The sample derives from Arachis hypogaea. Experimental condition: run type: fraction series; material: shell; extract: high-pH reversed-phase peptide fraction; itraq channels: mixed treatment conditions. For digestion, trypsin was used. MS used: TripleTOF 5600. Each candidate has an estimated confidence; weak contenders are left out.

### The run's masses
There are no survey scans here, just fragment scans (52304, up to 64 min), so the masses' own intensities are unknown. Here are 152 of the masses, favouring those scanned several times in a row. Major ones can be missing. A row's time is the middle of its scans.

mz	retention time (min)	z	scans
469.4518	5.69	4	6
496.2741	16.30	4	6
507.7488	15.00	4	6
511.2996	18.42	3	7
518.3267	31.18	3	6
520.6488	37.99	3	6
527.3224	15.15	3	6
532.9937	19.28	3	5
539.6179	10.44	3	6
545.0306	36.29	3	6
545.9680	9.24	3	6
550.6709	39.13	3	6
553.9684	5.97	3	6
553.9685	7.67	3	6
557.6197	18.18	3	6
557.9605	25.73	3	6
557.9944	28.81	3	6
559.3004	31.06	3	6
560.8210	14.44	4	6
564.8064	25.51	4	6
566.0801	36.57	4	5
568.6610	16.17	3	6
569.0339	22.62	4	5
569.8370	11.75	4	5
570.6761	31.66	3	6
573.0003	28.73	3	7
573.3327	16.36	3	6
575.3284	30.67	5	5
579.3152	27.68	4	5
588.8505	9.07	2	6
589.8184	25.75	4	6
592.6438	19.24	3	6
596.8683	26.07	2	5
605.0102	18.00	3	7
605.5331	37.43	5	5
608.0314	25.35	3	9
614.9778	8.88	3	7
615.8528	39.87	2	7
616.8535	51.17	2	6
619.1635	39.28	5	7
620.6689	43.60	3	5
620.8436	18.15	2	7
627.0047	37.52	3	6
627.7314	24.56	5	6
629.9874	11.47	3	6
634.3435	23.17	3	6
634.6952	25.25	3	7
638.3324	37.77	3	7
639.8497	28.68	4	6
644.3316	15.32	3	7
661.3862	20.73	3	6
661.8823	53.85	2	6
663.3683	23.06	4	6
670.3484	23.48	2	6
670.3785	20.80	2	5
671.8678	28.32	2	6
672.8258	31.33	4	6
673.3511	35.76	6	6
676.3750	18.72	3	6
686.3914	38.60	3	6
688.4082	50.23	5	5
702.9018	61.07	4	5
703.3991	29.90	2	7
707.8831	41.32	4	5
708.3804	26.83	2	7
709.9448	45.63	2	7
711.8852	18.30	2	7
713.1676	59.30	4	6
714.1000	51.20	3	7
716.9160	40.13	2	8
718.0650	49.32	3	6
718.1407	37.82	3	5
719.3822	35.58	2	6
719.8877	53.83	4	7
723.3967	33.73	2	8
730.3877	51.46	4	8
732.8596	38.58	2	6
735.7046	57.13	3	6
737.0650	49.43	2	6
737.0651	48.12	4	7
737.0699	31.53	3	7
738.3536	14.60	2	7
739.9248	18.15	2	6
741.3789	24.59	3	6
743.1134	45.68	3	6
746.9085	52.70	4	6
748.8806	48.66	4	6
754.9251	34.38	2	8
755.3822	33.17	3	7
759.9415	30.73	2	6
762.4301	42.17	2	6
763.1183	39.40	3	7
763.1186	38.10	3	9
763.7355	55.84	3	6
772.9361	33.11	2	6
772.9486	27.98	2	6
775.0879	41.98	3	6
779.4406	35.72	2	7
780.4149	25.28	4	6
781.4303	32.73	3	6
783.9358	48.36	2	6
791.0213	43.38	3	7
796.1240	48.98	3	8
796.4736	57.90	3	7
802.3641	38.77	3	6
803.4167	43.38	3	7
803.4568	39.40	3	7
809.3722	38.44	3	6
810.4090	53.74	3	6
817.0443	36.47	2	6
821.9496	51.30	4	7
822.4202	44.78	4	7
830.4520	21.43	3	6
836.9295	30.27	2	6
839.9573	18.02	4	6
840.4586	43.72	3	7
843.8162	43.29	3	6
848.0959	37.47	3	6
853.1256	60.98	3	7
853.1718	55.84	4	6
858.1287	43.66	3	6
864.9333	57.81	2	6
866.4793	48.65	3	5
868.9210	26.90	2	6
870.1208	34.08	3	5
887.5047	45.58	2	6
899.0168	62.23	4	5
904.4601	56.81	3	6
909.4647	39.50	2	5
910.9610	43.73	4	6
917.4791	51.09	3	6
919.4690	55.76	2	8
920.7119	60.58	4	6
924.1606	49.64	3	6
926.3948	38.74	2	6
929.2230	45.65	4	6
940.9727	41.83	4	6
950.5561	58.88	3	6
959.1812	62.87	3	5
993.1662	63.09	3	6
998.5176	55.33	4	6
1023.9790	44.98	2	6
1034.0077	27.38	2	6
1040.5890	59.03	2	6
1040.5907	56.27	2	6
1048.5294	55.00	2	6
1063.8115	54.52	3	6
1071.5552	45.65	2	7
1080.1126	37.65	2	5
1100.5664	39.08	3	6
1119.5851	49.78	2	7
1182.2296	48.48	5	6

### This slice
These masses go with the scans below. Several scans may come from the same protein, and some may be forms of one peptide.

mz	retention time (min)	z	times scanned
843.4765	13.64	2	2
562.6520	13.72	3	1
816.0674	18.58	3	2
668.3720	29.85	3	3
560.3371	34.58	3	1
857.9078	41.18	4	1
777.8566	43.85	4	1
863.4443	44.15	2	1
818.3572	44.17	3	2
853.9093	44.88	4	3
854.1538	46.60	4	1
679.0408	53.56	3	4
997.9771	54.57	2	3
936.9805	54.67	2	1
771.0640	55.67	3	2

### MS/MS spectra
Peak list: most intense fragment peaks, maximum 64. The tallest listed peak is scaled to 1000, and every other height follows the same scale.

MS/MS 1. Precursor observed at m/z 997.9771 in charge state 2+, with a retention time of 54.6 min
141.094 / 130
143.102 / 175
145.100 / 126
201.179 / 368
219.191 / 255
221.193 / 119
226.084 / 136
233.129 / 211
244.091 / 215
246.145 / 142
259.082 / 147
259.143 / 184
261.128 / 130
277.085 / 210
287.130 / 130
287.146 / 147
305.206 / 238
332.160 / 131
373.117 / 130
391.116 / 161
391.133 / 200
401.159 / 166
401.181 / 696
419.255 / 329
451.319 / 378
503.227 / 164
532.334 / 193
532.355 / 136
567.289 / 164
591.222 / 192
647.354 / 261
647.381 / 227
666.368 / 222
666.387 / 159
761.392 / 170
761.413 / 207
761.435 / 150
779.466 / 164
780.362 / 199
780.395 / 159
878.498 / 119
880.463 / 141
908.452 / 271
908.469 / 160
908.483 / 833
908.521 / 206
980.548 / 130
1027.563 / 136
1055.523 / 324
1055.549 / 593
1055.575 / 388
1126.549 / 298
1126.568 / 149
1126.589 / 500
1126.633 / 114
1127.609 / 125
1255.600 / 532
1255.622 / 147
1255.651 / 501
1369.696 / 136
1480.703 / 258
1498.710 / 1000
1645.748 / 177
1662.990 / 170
Best hit: (itraq8)-NIDNFFAENEM(ox)LAF, 0.99
Protein: Catalase (Ahy_A08g037744, A0A445BRP0)
Peak identities: 419.26: b(1) | 532.33: b(2) | 647.35: b(3) | 761.41: b(4) | 908.48: b(5) | 1055.55: b(6) | 1126.59: b(7) | 1255.62: b(8) | 1369.70: b(9) | 1480.70: b(10)-H2O | 1498.71: b(10) | 1645.75: b(11)

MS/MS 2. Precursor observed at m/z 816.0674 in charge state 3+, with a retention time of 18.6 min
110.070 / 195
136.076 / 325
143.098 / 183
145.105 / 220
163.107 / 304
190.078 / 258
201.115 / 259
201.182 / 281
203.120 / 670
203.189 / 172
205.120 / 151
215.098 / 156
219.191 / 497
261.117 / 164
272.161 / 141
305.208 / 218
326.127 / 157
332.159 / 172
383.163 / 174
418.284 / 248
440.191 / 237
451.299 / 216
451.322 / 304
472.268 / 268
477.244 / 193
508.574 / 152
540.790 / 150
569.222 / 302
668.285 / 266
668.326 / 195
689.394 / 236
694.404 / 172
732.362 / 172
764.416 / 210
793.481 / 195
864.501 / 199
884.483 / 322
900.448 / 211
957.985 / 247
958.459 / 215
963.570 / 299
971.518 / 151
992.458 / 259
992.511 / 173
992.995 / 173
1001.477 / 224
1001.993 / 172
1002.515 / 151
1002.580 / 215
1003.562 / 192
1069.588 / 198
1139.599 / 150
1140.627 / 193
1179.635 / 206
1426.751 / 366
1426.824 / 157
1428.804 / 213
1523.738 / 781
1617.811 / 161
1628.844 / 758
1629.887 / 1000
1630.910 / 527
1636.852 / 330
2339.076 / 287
Best hit: (itraq8)-IGGTNHSHATQDLYDSIAAGN, 0.85; or other, 0.15
Protein: Catalase (Ahy_A08g037744, A0A445BRP0)
Peak identities: 110.07: H immonium | 136.08: Y immonium | 190.08: y(2) | 261.12: y(3) | 332.16: y(4) | 884.48: b(6) | 900.45: b(14)++ | 971.52: b(7) | 992.46: b(16)-H2O++ | 1001.48: b(16)++ | 1523.74: b(12)

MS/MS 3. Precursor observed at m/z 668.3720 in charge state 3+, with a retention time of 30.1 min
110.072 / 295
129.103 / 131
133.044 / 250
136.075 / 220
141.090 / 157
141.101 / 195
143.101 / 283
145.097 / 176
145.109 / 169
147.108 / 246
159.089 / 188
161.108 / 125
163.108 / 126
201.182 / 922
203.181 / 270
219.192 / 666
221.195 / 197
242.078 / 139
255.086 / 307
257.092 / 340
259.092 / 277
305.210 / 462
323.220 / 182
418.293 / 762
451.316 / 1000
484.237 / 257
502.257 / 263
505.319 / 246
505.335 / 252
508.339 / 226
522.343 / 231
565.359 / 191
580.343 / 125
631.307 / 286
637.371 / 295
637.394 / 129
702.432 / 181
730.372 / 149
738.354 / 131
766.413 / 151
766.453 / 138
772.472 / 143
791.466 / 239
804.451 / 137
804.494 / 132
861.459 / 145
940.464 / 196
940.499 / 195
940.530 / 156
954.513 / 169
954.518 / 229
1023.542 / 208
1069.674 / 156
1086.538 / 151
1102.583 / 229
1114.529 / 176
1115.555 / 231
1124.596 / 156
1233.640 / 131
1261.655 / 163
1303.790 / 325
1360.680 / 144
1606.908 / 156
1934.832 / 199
Best hit: (itraq8)-TVFC(cam)QIALDEAK(itraq8), 0.90
Protein: Transmembrane 9 superfamily member (Ahy_A03g010695, A0A445DN75)
Peak identities: 133.04: C(cam) immonium | 305.21: whole tag | 451.32: y(1) | 505.34: b(2) | 766.41: y(4) | 940.50: b(5) | 1124.60: b(7)

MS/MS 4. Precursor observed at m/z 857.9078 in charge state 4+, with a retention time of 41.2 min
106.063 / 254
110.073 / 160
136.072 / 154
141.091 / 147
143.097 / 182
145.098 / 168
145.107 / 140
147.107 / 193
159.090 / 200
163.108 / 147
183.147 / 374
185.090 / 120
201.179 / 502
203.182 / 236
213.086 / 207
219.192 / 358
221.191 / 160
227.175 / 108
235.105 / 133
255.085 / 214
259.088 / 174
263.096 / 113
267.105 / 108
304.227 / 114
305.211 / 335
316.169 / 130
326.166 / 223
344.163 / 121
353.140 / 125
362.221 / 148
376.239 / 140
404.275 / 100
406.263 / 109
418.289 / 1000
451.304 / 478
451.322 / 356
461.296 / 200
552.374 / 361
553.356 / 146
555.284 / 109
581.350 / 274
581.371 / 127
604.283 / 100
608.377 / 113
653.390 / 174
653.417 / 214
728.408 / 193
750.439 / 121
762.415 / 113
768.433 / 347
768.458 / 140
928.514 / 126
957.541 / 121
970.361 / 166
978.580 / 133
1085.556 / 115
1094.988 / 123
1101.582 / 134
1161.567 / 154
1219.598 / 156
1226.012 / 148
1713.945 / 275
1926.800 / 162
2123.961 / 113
Best hit: (itraq8)-LYFQTM(ox)DPDHEDNFDFDPLDTTK(itraq8), 0.90
Protein: Catalase (Ahy_A08g037744, A0A445BRP0)
Peak identities: 110.07: H immonium | 305.21: whole tag | 418.29: b(1) | 451.32: y(1) | 552.37: y(2) | 553.36: a(2) | 581.35: b(2) | 653.42: y(3) | 750.44: y(4)-H2O | 768.43: y(4) | 957.54: b(5) | 978.58: y(6) | 1094.99: b(15)++ | 1219.60: b(7) | 1226.01: b(17)++

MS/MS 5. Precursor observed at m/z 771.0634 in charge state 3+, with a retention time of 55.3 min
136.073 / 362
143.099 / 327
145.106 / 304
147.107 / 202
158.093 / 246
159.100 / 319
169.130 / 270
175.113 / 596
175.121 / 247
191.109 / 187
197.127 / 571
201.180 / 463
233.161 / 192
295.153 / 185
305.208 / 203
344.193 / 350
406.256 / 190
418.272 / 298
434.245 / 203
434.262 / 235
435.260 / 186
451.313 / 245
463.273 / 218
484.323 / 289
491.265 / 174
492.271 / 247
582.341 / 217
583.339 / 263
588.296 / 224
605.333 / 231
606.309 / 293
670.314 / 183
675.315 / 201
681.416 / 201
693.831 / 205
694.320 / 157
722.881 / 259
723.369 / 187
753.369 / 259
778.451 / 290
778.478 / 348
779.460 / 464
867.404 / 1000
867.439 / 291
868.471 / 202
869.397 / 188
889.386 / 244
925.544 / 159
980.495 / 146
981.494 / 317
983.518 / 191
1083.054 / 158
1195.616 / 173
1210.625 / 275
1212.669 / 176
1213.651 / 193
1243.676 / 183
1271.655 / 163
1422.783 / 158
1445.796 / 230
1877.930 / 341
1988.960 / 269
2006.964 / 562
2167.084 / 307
Best hit: (itraq8)-EGNFDLVGNNFPVFFIR with a sodium ion in place of a proton (+21.982 Da); the site is not settled, 0.90
Protein: Catalase (Ahy_A08g037744, A0A445BRP0)
Peak identities: 158.09: y(1)-NH3 | 175.12: y(1) | 406.26: a(1) | 434.26: b(1) | 463.27: y(7)++ | 491.27: internal FPVF | 582.34: y(4) | 588.30: b(3)-NH3 | 681.42: y(5) | 778.45: y(6) | 889.39: b(5) | 925.54: y(7) | 1210.63: y(10) | 1422.78: y(12) | 1877.93: y(16) | 2006.96: b(15)-NH3

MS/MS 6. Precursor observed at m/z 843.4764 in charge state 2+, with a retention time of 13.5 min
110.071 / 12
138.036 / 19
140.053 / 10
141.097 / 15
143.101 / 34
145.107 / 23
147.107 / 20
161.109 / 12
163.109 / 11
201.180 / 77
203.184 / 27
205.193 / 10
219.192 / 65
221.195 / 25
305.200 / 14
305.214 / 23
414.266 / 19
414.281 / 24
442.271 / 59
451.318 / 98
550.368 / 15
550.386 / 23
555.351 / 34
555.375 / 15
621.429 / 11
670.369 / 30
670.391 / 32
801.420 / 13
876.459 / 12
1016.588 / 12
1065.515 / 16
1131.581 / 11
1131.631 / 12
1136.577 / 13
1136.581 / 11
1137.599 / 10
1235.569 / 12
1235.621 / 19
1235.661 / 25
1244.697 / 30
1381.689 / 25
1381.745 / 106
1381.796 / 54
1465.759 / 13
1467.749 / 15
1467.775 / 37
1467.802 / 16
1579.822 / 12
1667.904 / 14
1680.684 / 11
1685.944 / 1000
Best hit: (itraq8)-HLDMTYAVK(itraq8), 0.99
Protein: Transmembrane 9 superfamily member (Ahy_A03g010695, A0A445DN75)
Peak identities: 110.07: H immonium | 305.21: whole tag | 414.28: a(1) | 442.27: b(1) | 451.32: y(1) | 550.39: y(2) | 555.35: b(2) | 621.43: y(3) | 670.39: b(3) | 801.42: b(4) | 1016.59: y(6) | 1065.52: b(6) | 1131.58: y(7) | 1136.58: b(7) | 1235.62: b(8) | 1244.70: y(8) | 1685.94: prec

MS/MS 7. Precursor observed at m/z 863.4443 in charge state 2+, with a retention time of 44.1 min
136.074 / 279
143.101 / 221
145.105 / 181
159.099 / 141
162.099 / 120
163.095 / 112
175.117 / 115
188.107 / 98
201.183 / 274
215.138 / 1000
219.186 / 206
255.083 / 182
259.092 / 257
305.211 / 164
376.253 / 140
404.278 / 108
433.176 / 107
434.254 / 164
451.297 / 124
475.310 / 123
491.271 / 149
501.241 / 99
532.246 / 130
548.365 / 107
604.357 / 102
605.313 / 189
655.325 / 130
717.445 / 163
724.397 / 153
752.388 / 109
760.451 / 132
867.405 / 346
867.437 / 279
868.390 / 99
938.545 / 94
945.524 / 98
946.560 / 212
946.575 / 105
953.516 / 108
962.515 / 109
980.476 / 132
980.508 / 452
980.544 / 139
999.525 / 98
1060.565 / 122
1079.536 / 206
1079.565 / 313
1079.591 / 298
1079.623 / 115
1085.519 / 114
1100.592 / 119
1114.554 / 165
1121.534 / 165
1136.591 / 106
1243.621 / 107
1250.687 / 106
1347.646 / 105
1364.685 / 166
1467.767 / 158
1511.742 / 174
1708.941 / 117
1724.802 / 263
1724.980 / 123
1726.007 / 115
Best hit: (itraq8)-EGNFDLVGNNFPV, 0.99
Protein: Catalase (Ahy_A08g037744, A0A445BRP0)
Peak identities: 215.14: y(2) | 305.21: whole tag | 434.25: b(1) | 491.27: b(2) | 605.31: b(3) | 724.40: a(4) | 752.39: b(4) | 867.41: b(5) | 980.51: b(6) | 1079.57: b(7) | 1136.59: b(8) | 1347.65: b(10)-NH3 | 1364.69: b(10) | 1511.74: b(11)

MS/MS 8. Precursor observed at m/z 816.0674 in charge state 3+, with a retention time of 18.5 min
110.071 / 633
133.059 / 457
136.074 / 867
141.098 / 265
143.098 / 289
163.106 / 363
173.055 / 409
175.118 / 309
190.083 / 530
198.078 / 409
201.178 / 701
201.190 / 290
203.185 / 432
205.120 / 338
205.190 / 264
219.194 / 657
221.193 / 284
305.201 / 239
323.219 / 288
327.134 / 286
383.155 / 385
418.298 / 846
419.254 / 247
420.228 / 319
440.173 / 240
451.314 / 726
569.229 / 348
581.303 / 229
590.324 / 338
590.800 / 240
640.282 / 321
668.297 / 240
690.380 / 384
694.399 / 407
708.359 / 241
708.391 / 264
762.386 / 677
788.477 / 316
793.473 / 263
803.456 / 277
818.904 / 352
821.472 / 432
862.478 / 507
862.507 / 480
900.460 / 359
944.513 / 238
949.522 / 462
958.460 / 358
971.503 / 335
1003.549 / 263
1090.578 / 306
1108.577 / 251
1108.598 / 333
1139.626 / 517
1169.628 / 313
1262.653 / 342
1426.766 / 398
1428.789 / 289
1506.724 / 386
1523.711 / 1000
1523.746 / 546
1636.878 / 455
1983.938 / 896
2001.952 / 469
Same precursor as scan 2 and at about the same time. The peaks in common include that scan's b(7), b(12), b(14)++ and y(2).
Best hit: (itraq8)-IGGTNHSHATQDLYDSIAAGN, 0.65; or other, 0.35
Protein: Catalase (Ahy_A08g037744, A0A445BRP0), if the peptide is right
Peak identities: 110.07: H immonium | 133.06: y(1) | 136.07: Y immonium | 173.06: y(2)-NH3 | 190.08: y(2) | 418.30: b(1) | 581.30: b(9)-H2O++ | 590.32: b(9)++ | 762.39: b(12)++ | 900.46: b(14)++ | 971.50: b(7) | 1090.58: b(8)-H2O | 1108.58: b(8) | 1262.65: b(10)-H2O | 1506.72: b(12)-NH3 | 1523.75: b(12) | 1983.94: b(16)-H2O | 2001.95: b(16)

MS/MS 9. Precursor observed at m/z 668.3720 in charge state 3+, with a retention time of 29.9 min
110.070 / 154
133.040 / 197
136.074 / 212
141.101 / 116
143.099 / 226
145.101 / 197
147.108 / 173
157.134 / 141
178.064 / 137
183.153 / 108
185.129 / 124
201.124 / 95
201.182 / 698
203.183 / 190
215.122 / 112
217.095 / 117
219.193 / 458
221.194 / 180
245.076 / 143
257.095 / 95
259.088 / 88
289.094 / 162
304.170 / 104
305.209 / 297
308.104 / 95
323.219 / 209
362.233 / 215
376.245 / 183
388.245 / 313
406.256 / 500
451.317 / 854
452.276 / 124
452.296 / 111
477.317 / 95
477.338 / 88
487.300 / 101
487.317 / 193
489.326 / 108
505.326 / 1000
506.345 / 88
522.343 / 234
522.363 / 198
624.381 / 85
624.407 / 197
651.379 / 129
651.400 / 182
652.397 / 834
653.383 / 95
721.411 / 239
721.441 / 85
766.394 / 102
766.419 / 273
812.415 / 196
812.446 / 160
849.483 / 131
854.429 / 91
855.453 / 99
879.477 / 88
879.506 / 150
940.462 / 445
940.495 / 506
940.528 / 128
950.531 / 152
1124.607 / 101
Same precursor as scan 3 and at about the same time. The peaks in common include that scan's b(2), b(5), b(7), y(1) and y(4).
Best hit: (itraq8)-TVFC(cam)QIALDEAK(itraq8), 0.99
Protein: Transmembrane 9 superfamily member (Ahy_A03g010695, A0A445DN75)
Peak identities: 305.21: whole tag | 406.26: b(1) | 451.32: y(1) | 477.34: a(2) | 487.32: b(2)-H2O | 505.33: b(2) | 522.36: y(2) | 624.41: a(3) | 651.40: y(3) | 652.40: b(3) | 766.42: y(4) | 812.42: b(4) | 879.51: y(5) | 940.50: b(5) | 950.53: y(6) | 1124.61: b(7)

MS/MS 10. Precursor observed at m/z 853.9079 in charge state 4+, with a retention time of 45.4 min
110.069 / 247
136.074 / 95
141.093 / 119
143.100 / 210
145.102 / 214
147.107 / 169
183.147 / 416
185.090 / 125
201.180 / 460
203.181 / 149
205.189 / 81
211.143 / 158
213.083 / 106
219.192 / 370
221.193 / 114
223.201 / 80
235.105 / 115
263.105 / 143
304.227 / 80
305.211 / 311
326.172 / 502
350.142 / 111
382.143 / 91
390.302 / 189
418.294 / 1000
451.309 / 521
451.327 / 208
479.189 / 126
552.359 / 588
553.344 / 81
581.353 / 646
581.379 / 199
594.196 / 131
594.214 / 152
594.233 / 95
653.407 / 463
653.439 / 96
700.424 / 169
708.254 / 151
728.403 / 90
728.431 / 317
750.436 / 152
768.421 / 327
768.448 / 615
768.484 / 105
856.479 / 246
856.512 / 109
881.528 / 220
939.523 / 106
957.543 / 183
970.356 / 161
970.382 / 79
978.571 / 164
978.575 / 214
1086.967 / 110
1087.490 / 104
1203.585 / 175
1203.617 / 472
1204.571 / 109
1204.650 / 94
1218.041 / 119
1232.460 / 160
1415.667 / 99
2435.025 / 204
Compared with scan 4, the neutral mass is about 16.00 Da lighter. Shared peaks include scan 4's b(1), b(2), b(5), y(1), y(3), y(4) and y(6). Shifted by that mass, divided by the ion's charge: that scan's b(7) to 1203.62, b(15)++ to 1086.97.
Best hit: (itraq8)-LYFQTMDPDHEDNFDFDPLDTTK(itraq8), 0.99
Protein: Catalase (Ahy_A08g037744, A0A445BRP0)
Peak identities: 110.07: H immonium | 136.07: Y immonium | 183.15: internal PL-CO | 211.14: internal PL | 305.21: whole tag | 326.17: internal DPL | 350.14: internal PDH | 390.30: a(1) | 418.29: b(1) | 451.33: y(1) | 479.19: internal PDHE | 552.36: y(2) | 581.35: b(2) | 594.21: internal PDHED | 653.41: y(3) | 700.42: a(3) | 708.25: internal PDHEDN | 728.43: b(3) | 750.44: y(4)-H2O | 768.45: y(4) | 856.48: b(4) | 881.53: y(5) | 939.52: b(5)-H2O | 957.54: b(5) | 978.58: y(6) | 1086.97: b(15)++ | 1203.62: b(7) | 1218.04: b(17)++ | 1415.67: b(9) | 2435.03: b(17)

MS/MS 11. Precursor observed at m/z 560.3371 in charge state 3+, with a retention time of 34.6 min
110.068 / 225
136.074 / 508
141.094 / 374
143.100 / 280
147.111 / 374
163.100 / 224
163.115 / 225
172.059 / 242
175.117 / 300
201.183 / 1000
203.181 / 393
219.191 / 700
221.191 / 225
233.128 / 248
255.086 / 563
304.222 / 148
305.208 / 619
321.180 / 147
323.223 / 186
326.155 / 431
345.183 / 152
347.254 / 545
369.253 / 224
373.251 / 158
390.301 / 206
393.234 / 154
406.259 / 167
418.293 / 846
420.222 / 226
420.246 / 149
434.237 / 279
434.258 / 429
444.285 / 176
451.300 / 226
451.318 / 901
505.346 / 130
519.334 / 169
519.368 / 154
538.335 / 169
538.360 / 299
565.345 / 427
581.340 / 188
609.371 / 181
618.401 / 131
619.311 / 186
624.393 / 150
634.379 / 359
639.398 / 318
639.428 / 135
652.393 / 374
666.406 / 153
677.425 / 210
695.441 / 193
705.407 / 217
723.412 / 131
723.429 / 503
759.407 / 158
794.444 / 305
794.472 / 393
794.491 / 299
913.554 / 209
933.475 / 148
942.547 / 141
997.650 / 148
Best hit: (itraq8)-IFSAAFVTSK(itraq8), 0.99
Protein: PsbP C-terminal domain-containing protein (Ahy_B05g074666, A0A444YZG5)
Peak identities: 390.30: a(1) | 418.29: b(1) | 434.26: y(5)-H2O++ | 451.32: y(1) | 538.36: y(2) | 624.39: a(3) | 634.38: b(3)-H2O | 639.40: y(3) | 652.39: b(3) | 695.44: a(4) | 723.43: b(4) | 794.47: b(5)

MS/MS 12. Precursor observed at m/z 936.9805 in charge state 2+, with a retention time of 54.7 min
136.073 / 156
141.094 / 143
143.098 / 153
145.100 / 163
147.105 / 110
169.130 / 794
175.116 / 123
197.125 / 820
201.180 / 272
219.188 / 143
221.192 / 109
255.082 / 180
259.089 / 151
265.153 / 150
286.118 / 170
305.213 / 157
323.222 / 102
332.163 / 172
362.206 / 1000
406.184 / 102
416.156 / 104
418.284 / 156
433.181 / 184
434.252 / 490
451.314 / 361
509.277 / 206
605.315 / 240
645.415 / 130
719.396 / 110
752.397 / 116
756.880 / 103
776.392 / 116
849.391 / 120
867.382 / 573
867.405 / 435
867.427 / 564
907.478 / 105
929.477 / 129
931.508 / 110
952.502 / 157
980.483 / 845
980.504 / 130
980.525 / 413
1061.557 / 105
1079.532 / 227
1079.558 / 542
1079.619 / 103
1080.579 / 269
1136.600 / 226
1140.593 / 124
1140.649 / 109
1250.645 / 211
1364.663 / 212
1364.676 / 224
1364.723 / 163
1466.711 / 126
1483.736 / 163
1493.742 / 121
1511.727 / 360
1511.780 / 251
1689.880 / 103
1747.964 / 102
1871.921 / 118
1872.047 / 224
Relative to scan 7, the neutral mass is about 147.07 Da heavier. The peaks in common include scan 7's b(3), b(4), b(5), b(6), b(7), b(8), b(10) and b(11). Moved by the same mass: that scan's y(2) to 362.21 (y(3) here).
Best hit: (itraq8)-EGNFDLVGNNFPVF, 0.99
Protein: Catalase (Ahy_A08g037744, A0A445BRP0)
Peak identities: 265.15: y(2) | 305.21: whole tag | 362.21: y(3) | 433.18: internal GNNF | 434.25: b(1) | 509.28: y(4) | 605.32: b(3) | 752.40: b(4) | 849.39: b(5)-H2O | 867.41: b(5) | 952.50: a(6) | 980.50: b(6) | 1061.56: b(7)-H2O | 1079.56: b(7) | 1136.60: b(8) | 1250.65: b(9) | 1364.66: y(12)-H2O | 1364.68: b(10) | 1483.74: a(11) | 1493.74: b(11)-H2O | 1511.73: b(11) | 1689.88: b(13)-H2O

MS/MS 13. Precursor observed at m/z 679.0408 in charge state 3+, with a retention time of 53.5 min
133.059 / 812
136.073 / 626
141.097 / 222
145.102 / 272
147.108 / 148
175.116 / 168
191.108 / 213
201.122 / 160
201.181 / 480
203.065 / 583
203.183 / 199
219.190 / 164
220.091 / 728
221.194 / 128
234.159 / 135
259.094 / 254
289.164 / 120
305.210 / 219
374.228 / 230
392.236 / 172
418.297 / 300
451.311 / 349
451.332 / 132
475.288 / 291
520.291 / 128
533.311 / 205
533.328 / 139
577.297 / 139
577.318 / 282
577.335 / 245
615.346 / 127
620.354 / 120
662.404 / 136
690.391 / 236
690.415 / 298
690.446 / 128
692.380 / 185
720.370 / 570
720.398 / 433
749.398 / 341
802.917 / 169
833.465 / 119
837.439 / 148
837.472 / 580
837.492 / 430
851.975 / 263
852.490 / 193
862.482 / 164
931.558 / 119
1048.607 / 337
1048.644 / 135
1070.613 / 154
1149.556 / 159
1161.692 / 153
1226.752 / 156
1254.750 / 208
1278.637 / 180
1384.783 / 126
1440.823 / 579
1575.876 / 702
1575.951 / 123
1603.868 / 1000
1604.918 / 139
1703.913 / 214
Best hit: none found

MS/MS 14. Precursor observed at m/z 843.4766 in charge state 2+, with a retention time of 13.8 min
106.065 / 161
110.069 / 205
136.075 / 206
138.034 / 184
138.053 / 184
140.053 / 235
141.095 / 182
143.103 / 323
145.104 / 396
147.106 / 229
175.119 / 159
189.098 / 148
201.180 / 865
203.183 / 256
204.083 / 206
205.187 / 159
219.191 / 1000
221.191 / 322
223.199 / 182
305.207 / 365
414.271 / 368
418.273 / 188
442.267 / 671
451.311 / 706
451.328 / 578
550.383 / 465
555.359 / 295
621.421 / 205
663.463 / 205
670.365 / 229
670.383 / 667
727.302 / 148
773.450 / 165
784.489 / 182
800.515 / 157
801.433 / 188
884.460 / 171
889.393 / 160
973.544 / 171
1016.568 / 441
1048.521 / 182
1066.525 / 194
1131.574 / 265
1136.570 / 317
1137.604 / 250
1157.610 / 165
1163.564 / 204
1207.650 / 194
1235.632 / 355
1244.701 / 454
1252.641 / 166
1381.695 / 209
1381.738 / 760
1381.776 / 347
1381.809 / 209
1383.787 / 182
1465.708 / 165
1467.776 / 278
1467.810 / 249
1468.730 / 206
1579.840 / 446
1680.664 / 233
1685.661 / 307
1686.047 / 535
Same precursor as scan 6 and at about the same time. Recurring here: scan 6's b(4), b(7), b(8), y(1), y(2), y(3), y(6) and y(8).
Best hit: (itraq8)-HLDMTYAVK(itraq8), 0.99
Protein: Transmembrane 9 superfamily member (Ahy_A03g010695, A0A445DN75)
Peak identities: 110.07: H immonium | 136.08: Y immonium | 414.27: a(1) | 442.27: b(1) | 451.31: y(1) | 550.38: y(2) | 555.36: b(2) | 621.42: y(3) | 670.38: b(3) | 784.49: y(4) | 801.43: b(4) | 884.46: b(5)-H2O | 1016.57: y(6) | 1136.57: b(7) | 1235.63: b(8) | 1244.70: y(8)

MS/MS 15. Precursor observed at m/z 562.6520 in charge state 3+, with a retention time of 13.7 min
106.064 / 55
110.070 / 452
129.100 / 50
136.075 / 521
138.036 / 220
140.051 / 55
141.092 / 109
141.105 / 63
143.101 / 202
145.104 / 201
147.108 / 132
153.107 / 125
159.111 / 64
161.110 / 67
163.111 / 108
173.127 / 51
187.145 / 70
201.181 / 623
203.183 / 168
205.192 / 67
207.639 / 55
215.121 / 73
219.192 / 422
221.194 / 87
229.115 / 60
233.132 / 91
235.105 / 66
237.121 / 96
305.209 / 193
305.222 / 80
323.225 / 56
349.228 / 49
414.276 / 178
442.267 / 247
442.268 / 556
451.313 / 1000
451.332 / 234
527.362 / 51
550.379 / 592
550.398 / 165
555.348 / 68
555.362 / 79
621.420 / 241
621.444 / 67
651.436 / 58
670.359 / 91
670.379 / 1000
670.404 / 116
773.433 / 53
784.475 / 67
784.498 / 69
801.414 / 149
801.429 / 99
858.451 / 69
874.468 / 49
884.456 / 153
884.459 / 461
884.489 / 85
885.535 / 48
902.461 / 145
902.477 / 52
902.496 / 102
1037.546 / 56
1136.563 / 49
The same neutral mass as scan 6, in a different charge state and at about the same time. The peaks in common include that scan's b(1), b(2), b(3), b(4), b(7), y(1), y(2) and y(3).
Best hit: (itraq8)-HLDMTYAVK(itraq8), 0.99
Protein: Transmembrane 9 superfamily member (Ahy_A03g010695, A0A445DN75)
Peak identities: 110.07: H immonium | 136.08: Y immonium | 229.12: internal LD | 235.11: internal YA | 305.21: whole tag | 414.28: a(1) | 442.27: b(1) | 451.31: y(1) | 527.36: a(2) | 550.38: y(2) | 555.36: b(2) | 621.42: y(3) | 670.38: b(3) | 784.50: y(4) | 801.43: b(4) | 874.47: a(5) | 884.46: b(5)-H2O | 885.54: y(5) | 902.48: b(5) | 1136.56: b(7)

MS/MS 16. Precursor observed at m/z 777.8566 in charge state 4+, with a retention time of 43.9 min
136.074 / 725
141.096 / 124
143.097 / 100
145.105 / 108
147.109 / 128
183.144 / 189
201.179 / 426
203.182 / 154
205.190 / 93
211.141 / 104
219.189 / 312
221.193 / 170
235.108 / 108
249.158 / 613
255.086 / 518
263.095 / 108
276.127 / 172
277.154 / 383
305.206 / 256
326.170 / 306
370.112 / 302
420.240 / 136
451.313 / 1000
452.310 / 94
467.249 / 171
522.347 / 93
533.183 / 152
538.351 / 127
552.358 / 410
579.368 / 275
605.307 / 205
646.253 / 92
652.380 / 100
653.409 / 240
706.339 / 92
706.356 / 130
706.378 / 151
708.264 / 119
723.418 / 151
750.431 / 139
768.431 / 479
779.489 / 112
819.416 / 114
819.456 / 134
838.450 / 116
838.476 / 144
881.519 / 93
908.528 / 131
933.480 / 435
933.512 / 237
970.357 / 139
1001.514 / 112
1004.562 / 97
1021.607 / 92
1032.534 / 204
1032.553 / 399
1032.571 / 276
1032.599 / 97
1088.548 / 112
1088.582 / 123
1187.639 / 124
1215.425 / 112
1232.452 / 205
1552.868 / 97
Against scan 10, the neutral mass is about 304.21 Da lighter. Recurring here: scan 10's y(2), y(3), y(4) and y(5). Shifted by that mass: scan 10's b(2) to 277.15.
Best hit: LYFQTMDPDHEDNFDFDPLDTTK(itraq8), 0.90
Protein: Catalase (Ahy_A08g037744, A0A445BRP0)
Peak identities: 136.07: Y immonium | 249.16: a(2) | 277.15: b(2) | 326.17: internal DPL | 451.31: y(1) | 552.36: y(2) | 653.41: y(3) | 750.43: y(4)-H2O | 768.43: y(4) | 881.52: y(5)

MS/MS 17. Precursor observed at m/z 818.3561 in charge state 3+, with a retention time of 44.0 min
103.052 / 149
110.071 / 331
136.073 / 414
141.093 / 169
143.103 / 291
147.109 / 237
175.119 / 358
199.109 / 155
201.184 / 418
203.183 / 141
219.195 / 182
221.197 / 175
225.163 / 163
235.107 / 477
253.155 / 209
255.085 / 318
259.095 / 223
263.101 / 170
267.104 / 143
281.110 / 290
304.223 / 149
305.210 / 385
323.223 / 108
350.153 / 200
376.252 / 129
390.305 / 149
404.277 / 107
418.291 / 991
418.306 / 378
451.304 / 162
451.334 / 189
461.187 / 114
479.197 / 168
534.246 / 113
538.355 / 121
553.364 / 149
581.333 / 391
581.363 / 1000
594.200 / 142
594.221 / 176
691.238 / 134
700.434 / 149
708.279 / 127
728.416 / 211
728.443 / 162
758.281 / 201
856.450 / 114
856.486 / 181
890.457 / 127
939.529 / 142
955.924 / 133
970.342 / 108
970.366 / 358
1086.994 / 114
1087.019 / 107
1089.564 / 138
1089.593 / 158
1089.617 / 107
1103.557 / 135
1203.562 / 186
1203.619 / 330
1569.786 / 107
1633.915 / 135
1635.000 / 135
Compared with scan 10, the neutral mass is about 959.56 Da lighter. Shared peaks include scan 10's b(1), b(2), b(3), b(4) and b(7).
Best hit: (itraq8)-LYFQTMDPDHEDNFDFD, 0.55; or other, 0.45
Protein: Catalase (Ahy_A08g037744, A0A445BRP0), if the peptide is right
Peak identities: 110.07: H immonium | 136.07: Y immonium | 263.10: y(2)-H2O | 281.11: y(2) | 305.21: whole tag | 390.31: a(1) | 418.29: b(1) | 553.36: a(2) | 581.36: b(2) | 700.43: a(3) | 728.42: b(3) | 856.49: b(4) | 939.53: b(5)-H2O | 955.92: b(13)++ | 1086.99: b(15)++ | 1203.62: b(7)

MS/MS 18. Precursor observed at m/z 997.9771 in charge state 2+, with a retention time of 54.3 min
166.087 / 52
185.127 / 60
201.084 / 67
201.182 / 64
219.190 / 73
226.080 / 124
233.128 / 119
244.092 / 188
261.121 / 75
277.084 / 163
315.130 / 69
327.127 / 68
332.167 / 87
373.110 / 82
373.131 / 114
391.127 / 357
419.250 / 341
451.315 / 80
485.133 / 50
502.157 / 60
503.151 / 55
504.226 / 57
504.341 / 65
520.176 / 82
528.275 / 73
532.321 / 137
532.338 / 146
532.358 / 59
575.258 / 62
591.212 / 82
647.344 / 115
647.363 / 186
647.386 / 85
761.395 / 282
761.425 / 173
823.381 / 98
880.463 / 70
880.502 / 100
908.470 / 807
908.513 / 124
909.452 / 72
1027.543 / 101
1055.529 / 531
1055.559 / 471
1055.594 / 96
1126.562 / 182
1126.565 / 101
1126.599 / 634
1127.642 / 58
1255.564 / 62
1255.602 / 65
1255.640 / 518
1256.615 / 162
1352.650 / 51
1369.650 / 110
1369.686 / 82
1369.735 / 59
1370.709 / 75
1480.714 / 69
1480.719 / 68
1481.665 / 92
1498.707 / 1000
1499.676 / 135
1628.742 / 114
The same precursor as scan 1 and at about the same time. Recurring here: that scan's b(3), b(4), b(5), b(6), b(7), b(8), b(9) and b(10).
Best hit: (itraq8)-NIDNFFAENEM(ox)LAF, 0.99
Protein: Catalase (Ahy_A08g037744, A0A445BRP0)
Peak identities: 166.09: y(1) | 185.13: internal LA | 201.08: internal AE | 226.08: internal EN-H2O | 244.09: internal EN | 277.08: internal EM(ox) | 315.13: internal AEN | 373.13: internal ENE | 391.13: internal NEM(ox) | 419.25: b(1) | 504.34: a(2) | 532.34: b(2) | 647.36: b(3) | 761.40: b(4) | 908.47: b(5) | 1027.54: a(6) | 1055.56: b(6) | 1126.60: b(7) | 1255.64: b(8) | 1352.65: b(9)-NH3 | 1369.69: b(9) | 1480.71: b(10)-H2O | 1481.67: b(10)-NH3 | 1498.71: b(10) | 1628.74: b(11)-NH3

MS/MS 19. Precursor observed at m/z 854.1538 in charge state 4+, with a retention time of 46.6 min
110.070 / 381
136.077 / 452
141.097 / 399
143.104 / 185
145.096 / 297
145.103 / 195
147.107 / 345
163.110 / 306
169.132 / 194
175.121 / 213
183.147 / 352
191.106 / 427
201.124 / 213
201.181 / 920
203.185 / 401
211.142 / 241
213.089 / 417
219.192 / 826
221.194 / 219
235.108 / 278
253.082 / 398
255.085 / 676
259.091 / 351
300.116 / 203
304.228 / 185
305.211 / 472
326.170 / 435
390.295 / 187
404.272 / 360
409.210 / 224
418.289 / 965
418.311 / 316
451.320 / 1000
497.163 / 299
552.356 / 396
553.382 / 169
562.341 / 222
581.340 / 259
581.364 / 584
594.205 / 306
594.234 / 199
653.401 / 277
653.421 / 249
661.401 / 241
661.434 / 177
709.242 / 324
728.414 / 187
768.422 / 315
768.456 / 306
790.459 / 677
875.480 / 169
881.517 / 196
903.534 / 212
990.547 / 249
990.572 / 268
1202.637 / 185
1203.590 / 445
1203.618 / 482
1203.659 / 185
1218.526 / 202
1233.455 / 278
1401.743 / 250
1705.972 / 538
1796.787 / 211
Best hit: (itraq8)-LYFQTMDPDHEDNFDFDPLDTTK(itraq8) as its M+1 isotope, 0.40; or (itraq8)-LYFQTMDPDHEDN(deam)FDFDPLDTTK(itraq8), 0.40; or other, 0.20
The 1 Da shift has two readings: isotope or deamidation.
Protein: Catalase (Ahy_A08g037744, A0A445BRP0), if the peptide is right
Peak identities (first sequence): 110.07: H immonium | 136.08: Y immonium | 305.21: whole tag | 326.17: internal DPL | 390.30: a(1) | 418.29: b(1) | 451.32: y(1) | 552.36: y(2) | 581.36: b(2) | 653.42: y(3) | 728.41: b(3) | 768.42: y(4) | 881.52: y(5) | 1203.59: b(7) | 1796.79: b(12)

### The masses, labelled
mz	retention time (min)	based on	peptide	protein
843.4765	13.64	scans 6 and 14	(itraq8)-HLDMTYAVK(itraq8)	Transmembrane 9 superfamily member (A0A445DN75)
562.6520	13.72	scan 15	(itraq8)-HLDMTYAVK(itraq8)	Transmembrane 9 superfamily member (A0A445DN75)
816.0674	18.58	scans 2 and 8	(itraq8)-IGGTNHSHATQDLYDSIAAGN	Catalase (A0A445BRP0)
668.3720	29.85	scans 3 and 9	(itraq8)-TVFC(cam)QIALDEAK(itraq8)	Transmembrane 9 superfamily member (A0A445DN75)
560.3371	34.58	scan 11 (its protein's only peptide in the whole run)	(itraq8)-IFSAAFVTSK(itraq8)	PsbP C-terminal domain-containing protein (A0A444YZG5) (rests on one peptide)
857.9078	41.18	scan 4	(itraq8)-LYFQTM(ox)DPDHEDNFDFDPLDTTK(itraq8)	Catalase (A0A445BRP0)
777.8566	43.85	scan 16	LYFQTMDPDHEDNFDFDPLDTTK(itraq8)	Catalase (A0A445BRP0)
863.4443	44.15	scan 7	(itraq8)-EGNFDLVGNNFPV	Catalase (A0A445BRP0)
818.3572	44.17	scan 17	(itraq8)-LYFQTMDPDHEDNFDFD (uncertain)	Catalase (A0A445BRP0), if the peptide is right
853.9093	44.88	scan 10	(itraq8)-LYFQTMDPDHEDNFDFDPLDTTK(itraq8)	Catalase (A0A445BRP0)
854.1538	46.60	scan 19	(itraq8)-LYFQTMDPDHEDNFDFDPLDTTK(itraq8) as its M+1 isotope (only a guess)	Catalase (A0A445BRP0), if the peptide is right
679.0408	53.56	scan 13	no label	-
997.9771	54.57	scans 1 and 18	(itraq8)-NIDNFFAENEM(ox)LAF	Catalase (A0A445BRP0)
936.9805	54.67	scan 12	(itraq8)-EGNFDLVGNNFPVF	Catalase (A0A445BRP0)
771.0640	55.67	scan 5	(itraq8)-EGNFDLVGNNFPVFFIR, carrying a sodium ion in place of a proton (+21.982 Da) at an undetermined site	Catalase (A0A445BRP0)

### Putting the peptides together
- Scans 1, 2, 4, 5, 7, 10, 12, 16 and 18: 6 peptides of Catalase (Ahy_A08g037744, A0A445BRP0). These scans cover residues 130-146, 243-263, 269-291 and 311-324 of its 491 residues. Scans 8, 17 and 19 may belong here too.
- Scans 3, 6, 9, 14 and 15: 2 peptides of Transmembrane 9 superfamily member (Ahy_A03g010695, A0A445DN75). These scans cover residues 124-135 and 211-219 of its 613 residues.